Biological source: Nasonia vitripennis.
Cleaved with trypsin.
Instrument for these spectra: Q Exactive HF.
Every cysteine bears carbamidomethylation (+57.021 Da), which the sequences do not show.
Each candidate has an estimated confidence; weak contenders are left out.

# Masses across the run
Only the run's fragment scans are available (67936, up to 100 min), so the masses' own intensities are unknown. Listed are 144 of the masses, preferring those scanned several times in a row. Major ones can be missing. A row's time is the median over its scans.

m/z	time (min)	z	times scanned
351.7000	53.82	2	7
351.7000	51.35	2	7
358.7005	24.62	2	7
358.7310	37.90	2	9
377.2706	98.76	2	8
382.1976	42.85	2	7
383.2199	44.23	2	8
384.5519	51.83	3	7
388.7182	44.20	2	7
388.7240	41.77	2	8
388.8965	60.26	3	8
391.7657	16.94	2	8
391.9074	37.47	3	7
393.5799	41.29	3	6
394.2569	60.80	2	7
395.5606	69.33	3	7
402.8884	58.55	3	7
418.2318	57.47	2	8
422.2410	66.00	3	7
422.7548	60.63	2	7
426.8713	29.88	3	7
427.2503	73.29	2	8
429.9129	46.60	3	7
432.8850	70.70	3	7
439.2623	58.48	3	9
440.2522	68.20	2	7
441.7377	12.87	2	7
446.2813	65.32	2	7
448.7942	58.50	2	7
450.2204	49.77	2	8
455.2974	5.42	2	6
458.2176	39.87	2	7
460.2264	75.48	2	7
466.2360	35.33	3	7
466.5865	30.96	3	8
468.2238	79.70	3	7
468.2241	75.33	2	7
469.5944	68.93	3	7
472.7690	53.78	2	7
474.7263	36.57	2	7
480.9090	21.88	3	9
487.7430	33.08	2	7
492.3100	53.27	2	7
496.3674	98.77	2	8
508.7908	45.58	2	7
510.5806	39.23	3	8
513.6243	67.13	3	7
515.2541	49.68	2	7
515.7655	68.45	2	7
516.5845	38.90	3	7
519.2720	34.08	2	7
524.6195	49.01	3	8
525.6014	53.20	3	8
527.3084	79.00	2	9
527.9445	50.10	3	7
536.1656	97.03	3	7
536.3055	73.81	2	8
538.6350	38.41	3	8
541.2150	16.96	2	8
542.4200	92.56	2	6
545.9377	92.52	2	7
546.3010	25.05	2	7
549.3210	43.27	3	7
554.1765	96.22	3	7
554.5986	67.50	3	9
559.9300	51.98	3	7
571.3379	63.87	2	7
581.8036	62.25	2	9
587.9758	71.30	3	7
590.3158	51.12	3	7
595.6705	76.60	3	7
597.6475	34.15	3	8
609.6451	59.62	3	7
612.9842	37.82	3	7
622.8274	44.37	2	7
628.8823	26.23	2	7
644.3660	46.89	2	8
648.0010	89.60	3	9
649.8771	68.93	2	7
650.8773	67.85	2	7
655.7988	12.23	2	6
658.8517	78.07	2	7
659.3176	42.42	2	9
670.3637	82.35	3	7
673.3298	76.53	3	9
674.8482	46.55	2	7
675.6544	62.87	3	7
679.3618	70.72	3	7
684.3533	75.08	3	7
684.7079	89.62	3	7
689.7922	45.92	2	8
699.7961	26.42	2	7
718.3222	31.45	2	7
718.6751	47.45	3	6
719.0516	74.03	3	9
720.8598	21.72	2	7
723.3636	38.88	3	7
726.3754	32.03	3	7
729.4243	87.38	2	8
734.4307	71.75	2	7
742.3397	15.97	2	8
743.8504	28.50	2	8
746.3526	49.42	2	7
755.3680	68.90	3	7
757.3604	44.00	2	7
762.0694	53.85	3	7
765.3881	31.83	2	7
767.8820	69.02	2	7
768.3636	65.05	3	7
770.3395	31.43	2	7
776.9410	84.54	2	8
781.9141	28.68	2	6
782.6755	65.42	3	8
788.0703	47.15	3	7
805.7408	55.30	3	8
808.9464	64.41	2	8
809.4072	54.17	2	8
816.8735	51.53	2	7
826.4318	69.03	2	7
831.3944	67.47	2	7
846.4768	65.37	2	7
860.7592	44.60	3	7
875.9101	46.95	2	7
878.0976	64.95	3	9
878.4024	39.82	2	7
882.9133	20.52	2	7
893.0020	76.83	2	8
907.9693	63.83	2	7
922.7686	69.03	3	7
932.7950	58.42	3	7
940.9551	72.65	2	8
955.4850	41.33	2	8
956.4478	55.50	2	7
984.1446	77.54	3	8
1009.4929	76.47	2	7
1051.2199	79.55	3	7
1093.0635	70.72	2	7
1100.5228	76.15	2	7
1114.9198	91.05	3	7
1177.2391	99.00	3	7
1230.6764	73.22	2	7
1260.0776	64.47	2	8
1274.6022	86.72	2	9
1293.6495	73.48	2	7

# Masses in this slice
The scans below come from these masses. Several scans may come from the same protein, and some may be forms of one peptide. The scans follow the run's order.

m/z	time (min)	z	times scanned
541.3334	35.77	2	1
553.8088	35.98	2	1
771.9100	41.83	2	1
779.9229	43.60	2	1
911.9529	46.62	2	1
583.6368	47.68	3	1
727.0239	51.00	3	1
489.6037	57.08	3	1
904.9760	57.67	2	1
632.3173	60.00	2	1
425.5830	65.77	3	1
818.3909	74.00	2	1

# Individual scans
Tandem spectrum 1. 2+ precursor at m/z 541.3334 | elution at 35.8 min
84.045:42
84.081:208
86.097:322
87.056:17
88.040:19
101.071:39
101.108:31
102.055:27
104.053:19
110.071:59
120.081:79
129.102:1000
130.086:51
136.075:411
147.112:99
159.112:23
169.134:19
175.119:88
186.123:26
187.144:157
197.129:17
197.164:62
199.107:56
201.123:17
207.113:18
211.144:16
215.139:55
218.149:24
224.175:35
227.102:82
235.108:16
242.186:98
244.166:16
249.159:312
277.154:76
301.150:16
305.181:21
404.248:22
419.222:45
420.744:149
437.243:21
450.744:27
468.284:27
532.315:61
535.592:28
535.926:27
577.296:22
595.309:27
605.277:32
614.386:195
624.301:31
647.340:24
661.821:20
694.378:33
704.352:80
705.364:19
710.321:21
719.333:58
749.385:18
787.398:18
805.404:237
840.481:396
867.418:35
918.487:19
Annotation:
84.05: immonium E-H2O
84.08: immonium K-NH3
86.10: immonium L/I
101.11: a1
102.06: immonium E
129.10: y1-H2O
130.09: y1-NH3
147.11: y1
224.18: b2-H2O
242.19: b2
404.25: y4
420.74: y8++
468.28: b4
595.31: int. PEPLSA
614.39: y6
840.48: y8
Putative IDs:
* KIPEPLSAVK (90%)
Source protein: PDZ domain-containing protein (A0A7M7IQK8)
Probable second peptide in the scan: YLTGDLGGSAK, 2+, precursor 541.28. Ions: y2 218.15, b2 277.15, y3 305.18, y5 419.22, y8 704.35, y9 805.40, y10 918.49

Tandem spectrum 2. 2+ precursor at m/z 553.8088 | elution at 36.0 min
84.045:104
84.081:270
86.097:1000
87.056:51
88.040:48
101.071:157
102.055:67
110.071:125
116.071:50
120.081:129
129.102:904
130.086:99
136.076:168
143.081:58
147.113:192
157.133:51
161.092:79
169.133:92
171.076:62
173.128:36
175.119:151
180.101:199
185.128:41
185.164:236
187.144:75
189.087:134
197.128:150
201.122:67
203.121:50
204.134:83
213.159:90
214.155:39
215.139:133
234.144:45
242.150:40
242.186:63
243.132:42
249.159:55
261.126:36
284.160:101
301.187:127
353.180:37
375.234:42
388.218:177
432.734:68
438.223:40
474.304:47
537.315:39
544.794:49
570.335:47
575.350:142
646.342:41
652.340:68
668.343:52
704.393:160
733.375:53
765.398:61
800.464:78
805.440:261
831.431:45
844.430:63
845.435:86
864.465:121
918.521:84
Annotation:
84.05: immonium E-H2O
86.10: immonium L/I
102.06: immonium E
161.09: a2
171.08: b2-H2O
175.12: y1
189.09: b2
284.16: b3-H2O
375.23: y3
474.30: y4
575.35: y5
704.39: y6
805.44: y7
918.52: y8
Putative IDs:
* STLTETVVTR (99%)
Source protein: PDZ domain-containing protein (A0A7M7IQK8)

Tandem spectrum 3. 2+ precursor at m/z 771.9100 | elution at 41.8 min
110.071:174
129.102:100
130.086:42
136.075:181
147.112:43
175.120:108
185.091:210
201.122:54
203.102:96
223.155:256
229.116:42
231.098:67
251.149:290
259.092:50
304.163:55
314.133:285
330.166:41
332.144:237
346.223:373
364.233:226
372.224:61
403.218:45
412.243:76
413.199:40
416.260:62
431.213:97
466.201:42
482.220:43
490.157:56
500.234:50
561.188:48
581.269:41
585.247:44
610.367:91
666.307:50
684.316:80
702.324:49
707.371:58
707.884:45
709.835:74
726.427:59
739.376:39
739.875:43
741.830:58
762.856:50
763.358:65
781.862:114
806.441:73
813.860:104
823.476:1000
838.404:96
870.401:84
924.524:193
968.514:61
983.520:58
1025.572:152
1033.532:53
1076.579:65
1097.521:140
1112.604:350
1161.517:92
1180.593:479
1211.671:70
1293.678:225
Annotation:
175.12: y1
185.09: b2-H2O
201.12: int. EV-CO
203.10: b2
229.12: int. EV
231.10: int. TE
314.13: b3-H2O
330.17: int. TEV
332.14: b3
403.22: a4
412.24: y8++
413.20: b4-H2O
416.26: y4
431.21: b4
500.23: b5-H2O
702.32: b7-H2O
726.43: y7
823.48: y8
924.52: y9
1025.57: y10
1112.60: y11
1211.67: y12
Putative IDs:
* TTEVSTTPPVNGIAR (99%)
Source protein: PDZ domain-containing protein (A0A7M7IQK8)
Probable second peptide in the scan: HIIPDTQEPGAPLR, 2+, precursor 772.42. Ions: b2 251.15, b3 364.23, y6 610.37, y9 968.51, y11 1180.59, y12 1293.68

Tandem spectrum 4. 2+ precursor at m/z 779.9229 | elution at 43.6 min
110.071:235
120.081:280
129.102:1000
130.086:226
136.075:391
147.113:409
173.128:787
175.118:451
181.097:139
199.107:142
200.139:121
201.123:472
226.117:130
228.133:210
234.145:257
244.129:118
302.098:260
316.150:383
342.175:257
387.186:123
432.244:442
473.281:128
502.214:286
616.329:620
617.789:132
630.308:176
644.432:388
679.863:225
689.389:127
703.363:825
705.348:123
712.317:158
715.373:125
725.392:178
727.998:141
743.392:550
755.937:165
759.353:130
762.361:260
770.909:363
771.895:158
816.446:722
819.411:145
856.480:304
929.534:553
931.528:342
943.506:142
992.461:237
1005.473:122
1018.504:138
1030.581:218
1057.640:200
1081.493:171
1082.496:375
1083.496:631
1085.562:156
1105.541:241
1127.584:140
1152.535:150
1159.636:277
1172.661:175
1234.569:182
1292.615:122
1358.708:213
Annotation:
129.10: y1-H2O
130.09: y1-NH3
147.11: y1
173.13: a2
181.10: int. PT-H2O
199.11: int. PT
201.12: b2
234.15: y2
244.13: int. DK
302.10: int. DAD
316.15: b3
387.19: b4
432.24: y4
502.21: b5
616.33: y6
630.31: b6
679.86: y13++
703.36: y7
743.39: b7
770.91: parent-H2O++
816.45: y8
856.48: b8
929.53: y9
943.51: b9
1127.58: b11
1172.66: y11
1358.71: y13
Putative IDs:
* SIDADKILSPSPTSK (99%)
Source protein: PDZ domain-containing protein (A0A7M7IQK8)

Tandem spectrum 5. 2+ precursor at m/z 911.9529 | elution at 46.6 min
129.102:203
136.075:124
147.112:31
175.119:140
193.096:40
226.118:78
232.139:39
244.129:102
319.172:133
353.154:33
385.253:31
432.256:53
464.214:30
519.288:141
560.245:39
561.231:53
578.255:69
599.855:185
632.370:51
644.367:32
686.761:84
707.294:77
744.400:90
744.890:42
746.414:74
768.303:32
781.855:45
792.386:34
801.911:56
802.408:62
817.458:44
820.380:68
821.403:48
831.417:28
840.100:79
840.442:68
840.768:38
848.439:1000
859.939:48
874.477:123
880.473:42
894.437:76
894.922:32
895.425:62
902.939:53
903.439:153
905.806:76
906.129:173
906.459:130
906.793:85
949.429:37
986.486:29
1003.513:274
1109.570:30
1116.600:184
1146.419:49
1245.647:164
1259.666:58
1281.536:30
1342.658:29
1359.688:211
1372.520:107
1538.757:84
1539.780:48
Annotation:
136.08: immonium Y
175.12: y1
193.10: a2
232.14: y2
244.13: int. DK
319.17: y3
432.26: y4
464.21: b4
519.29: y5
560.25: b5-H2O
561.23: b5-NH3
578.26: b5
632.37: y6
707.29: b6
744.40: y13++
746.41: y7
792.39: a7
801.91: y14++
802.41: y14++ isotope
820.38: b7
874.48: y8
902.94: parent-H2O++
903.44: parent-NH3++
949.43: b8
986.49: y9-NH3
1003.51: y9
1116.60: y10
1245.65: y11
1342.66: y12-NH3
1359.69: y12
Putative IDs:
* GYDKNEIEQNLSISGR (99%)
Source protein: PDZ domain-containing protein (A0A7M7IQK8)

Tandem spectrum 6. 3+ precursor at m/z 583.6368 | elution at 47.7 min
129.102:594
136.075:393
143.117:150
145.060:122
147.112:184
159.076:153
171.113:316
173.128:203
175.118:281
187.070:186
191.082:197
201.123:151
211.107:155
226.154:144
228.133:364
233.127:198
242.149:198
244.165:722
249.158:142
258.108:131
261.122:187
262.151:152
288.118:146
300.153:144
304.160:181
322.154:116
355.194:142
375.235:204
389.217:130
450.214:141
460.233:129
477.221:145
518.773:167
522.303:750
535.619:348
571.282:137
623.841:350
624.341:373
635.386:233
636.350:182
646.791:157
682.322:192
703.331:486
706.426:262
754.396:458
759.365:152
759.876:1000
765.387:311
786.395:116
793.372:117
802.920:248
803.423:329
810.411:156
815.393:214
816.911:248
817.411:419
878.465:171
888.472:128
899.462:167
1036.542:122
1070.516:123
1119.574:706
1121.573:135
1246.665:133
Annotation:
136.08: immonium Y
145.06: b2
175.12: y1
262.15: y2
300.15: int. DAI
375.24: y3
389.22: int. PYK
522.30: y4
535.62: y14+++
624.34: y11++
635.39: y5
706.43: y6
754.40: y13++
802.92: y14++
803.42: y14++ isotope
1119.57: y10
Putative IDs:
* GSPPYKPNSDAIFISR (99%)
Source protein: PDZ domain-containing protein (A0A7M7IQK8)

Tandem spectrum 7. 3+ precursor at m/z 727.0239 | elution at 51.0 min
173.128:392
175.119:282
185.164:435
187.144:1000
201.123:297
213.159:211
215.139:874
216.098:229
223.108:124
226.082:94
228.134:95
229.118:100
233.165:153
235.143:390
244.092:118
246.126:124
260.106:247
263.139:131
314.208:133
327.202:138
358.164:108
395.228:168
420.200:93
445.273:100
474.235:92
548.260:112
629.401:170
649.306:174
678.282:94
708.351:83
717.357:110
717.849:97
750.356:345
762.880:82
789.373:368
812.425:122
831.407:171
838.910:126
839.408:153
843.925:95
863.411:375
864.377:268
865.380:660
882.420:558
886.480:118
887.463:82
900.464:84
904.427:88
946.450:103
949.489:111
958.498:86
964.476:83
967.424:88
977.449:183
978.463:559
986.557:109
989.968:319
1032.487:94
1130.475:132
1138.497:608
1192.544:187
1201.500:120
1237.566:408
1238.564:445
Annotation:
173.13: a2
175.12: y1
201.12: b2
789.37: y14++
838.91: y15++
839.41: y15++ isotope
882.42: y16++
904.43: y8
946.45: y17++
989.97: y18++
Putative IDs:
* SLSQSVSSLDRDDEEAATLR (90%)
Source protein: PDZ domain-containing protein (A0A7M7IQK8)

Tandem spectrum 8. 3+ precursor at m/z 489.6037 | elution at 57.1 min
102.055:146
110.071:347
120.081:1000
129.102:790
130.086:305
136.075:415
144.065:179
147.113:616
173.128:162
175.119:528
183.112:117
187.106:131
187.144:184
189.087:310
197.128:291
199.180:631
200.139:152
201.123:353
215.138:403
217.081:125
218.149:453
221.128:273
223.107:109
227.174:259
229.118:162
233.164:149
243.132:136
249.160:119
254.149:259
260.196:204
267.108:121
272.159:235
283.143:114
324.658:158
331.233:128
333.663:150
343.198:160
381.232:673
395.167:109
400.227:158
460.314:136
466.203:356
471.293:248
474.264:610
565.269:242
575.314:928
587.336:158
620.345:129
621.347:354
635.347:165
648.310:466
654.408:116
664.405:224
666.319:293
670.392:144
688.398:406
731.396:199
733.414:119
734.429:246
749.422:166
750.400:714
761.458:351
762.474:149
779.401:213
Annotation:
102.06: immonium E
110.07: immonium H
175.12: y1
254.15: int. AVT-H2O
267.11: b2
272.16: int. AVT
283.14: b5++
324.66: b6-H2O++
333.66: b6++
395.17: b3
466.20: b4
474.26: y4
565.27: b5
575.31: y5
648.31: b6-H2O
666.32: b6
670.39: y6-H2O
688.40: y6
779.40: b7
Putative IDs:
* HEQAVTLLTGLER (99%)
Source protein: PDZ domain-containing protein (A0A7M7IQK8)

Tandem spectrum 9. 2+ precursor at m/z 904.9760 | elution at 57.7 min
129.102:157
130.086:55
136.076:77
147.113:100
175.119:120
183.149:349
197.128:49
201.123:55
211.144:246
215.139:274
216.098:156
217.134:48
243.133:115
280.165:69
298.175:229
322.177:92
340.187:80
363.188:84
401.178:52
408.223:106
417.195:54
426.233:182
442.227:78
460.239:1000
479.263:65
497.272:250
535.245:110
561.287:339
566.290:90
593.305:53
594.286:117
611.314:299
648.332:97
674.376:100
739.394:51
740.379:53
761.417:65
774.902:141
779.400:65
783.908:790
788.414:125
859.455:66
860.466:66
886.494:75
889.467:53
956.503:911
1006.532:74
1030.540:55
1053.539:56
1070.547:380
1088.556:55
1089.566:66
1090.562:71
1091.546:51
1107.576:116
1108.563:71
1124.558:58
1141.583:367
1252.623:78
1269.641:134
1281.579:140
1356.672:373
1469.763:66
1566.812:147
Annotation:
129.10: y1-H2O
130.09: y1-NH3
147.11: y1
183.15: int. IP-CO
201.12: int. LS
211.14: int. IP
215.14: a2
216.10: int. SQ
243.13: b2
280.17: int. PLS-H2O
298.18: int. PLS
322.18: b3-H2O
340.19: b3
363.19: y3
401.18: int. SQAN
426.23: int. PLSQ
442.23: y4-H2O
460.24: y4
497.27: int. PLSQA
561.29: y5
611.31: int. PLSQAN
674.38: y6
739.39: b7
774.90: y15-H2O++
783.91: y15++
788.41: y7
859.46: y8
860.47: y8 isotope
956.50: y9
1070.55: y10
1124.56: y11-NH3
1141.58: y11
1252.62: y12-NH3
1269.64: y12
1356.67: y13
1469.76: y14
1566.81: y15
Putative IDs:
* EIPLSQANPANLTPSEK (99%)
Source protein: PDZ domain-containing protein (A0A7M7IQK8)

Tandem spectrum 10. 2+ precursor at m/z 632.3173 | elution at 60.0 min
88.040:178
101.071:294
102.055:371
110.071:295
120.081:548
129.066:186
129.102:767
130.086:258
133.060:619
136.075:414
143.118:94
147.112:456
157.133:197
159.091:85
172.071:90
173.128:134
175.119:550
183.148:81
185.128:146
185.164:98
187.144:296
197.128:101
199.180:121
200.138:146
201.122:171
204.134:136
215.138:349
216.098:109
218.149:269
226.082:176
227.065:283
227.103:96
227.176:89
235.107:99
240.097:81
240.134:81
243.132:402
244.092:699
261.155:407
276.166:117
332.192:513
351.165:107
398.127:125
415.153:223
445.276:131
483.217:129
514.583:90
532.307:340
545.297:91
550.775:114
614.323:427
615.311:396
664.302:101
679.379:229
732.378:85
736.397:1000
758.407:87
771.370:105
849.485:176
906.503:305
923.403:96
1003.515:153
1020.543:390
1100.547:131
Annotation:
88.04: a1
101.07: immonium Q
120.08: immonium F
129.07: int. AG
129.10: y1-H2O
130.09: y1-NH3
147.11: y1
157.13: int. IA-CO
172.07: int. NG
173.13: int. SI-CO
185.13: int. IA
201.12: int. SI
204.13: y2
216.10: a2
226.08: b2-H2O
227.07: b2-NH3
235.11: int. FS
244.09: b2
261.16: y3
332.19: y4
398.13: b4-NH3
415.15: b4
445.28: y5
532.31: y6
679.38: y7
736.40: y8
849.49: y9
906.50: y10
1003.52: y11-NH3
1020.54: y11
Putative IDs:
* DQNGLGFSIAGGK (99%)
Source protein: PDZ domain-containing protein (A0A7M7IQK8)

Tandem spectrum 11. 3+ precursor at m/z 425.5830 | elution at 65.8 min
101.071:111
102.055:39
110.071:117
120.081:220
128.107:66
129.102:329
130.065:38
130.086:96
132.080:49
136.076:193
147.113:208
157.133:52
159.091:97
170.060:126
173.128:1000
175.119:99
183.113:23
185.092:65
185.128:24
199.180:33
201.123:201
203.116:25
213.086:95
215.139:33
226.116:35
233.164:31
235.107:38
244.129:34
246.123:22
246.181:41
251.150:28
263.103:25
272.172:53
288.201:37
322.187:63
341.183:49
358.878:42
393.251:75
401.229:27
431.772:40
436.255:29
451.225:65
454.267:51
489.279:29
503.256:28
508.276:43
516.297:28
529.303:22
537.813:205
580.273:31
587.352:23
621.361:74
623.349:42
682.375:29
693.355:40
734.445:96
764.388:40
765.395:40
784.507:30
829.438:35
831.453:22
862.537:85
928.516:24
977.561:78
Annotation:
120.08: immonium F
129.10: y1-H2O
130.09: y1-NH3
147.11: y1
173.13: a2
183.11: b2-H2O
185.09: int. PD-CO
201.12: b2
213.09: int. PD
235.11: int. DF-CO
244.13: int. DK
246.18: y2
263.10: int. DF
341.18: int. PDK
358.88: y9+++
393.25: y3
431.77: y7++
454.27: int. PDKL
508.28: y4
529.30: y9-NH3++
537.81: y9++
587.35: y10++
621.36: y5
682.38: int. PDKLLD
734.45: y6
862.54: y7
977.56: y8
Putative IDs:
* TVPDKLLDFVK (99%)
Source protein: PDZ domain-containing protein (A0A7M7IQK8)

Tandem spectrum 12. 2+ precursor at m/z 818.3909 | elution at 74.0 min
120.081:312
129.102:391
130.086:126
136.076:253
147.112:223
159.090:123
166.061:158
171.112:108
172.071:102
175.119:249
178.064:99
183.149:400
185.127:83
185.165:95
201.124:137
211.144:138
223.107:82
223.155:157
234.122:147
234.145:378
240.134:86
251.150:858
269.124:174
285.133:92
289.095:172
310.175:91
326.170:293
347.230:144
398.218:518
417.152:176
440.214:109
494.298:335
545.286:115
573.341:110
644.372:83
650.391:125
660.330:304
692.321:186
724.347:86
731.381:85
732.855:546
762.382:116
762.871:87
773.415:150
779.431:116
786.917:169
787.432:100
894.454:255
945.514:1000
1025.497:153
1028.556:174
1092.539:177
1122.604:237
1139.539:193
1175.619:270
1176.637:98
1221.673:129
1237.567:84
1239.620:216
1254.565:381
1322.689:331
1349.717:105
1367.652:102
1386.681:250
Annotation:
120.08: immonium F
129.10: y1-H2O
130.09: y1-NH3
147.11: y1
172.07: b2
234.15: y2
269.12: b3
326.17: int. PLD
347.23: y3
440.21: int. NPLD
494.30: y4
650.39: y6
724.35: y13-NH3++
732.86: y13++
779.43: y7
894.45: y8
1025.50: y9
1139.54: y10
1254.57: y11
1367.65: y12
Putative IDs:
* GNPLDNMDEGVFISK (99%)
Source protein: PDZ domain-containing protein (A0A7M7IQK8)

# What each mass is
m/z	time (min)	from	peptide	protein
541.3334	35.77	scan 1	KIPEPLSAVK	PDZ domain-containing protein (A0A7M7IQK8)
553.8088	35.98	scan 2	STLTETVVTR	PDZ domain-containing protein (A0A7M7IQK8)
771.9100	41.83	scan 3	TTEVSTTPPVNGIAR	PDZ domain-containing protein (A0A7M7IQK8)
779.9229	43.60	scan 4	SIDADKILSPSPTSK	PDZ domain-containing protein (A0A7M7IQK8)
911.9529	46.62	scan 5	GYDKNEIEQNLSISGR	PDZ domain-containing protein (A0A7M7IQK8)
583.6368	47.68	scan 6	GSPPYKPNSDAIFISR	PDZ domain-containing protein (A0A7M7IQK8)
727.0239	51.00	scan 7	SLSQSVSSLDRDDEEAATLR	PDZ domain-containing protein (A0A7M7IQK8)
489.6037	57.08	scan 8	HEQAVTLLTGLER	PDZ domain-containing protein (A0A7M7IQK8)
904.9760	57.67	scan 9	EIPLSQANPANLTPSEK	PDZ domain-containing protein (A0A7M7IQK8)
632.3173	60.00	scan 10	DQNGLGFSIAGGK	PDZ domain-containing protein (A0A7M7IQK8)
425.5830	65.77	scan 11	TVPDKLLDFVK	PDZ domain-containing protein (A0A7M7IQK8)
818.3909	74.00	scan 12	GNPLDNMDEGVFISK	PDZ domain-containing protein (A0A7M7IQK8)

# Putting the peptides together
- Scans 1, 2, 3, 4, 5, 6, 7, 8, 9, 10, 11 and 12: 12 peptides of PDZ domain-containing protein (A0A7M7IQK8). These scans cover residues 892-901, 920-948, 980-992, 1001-1017, 1050-1064, 1071-1085, 1233-1242, 1386-1400, 1453-1468, 1491-1510 and 1541-1551 of its 2182 residues.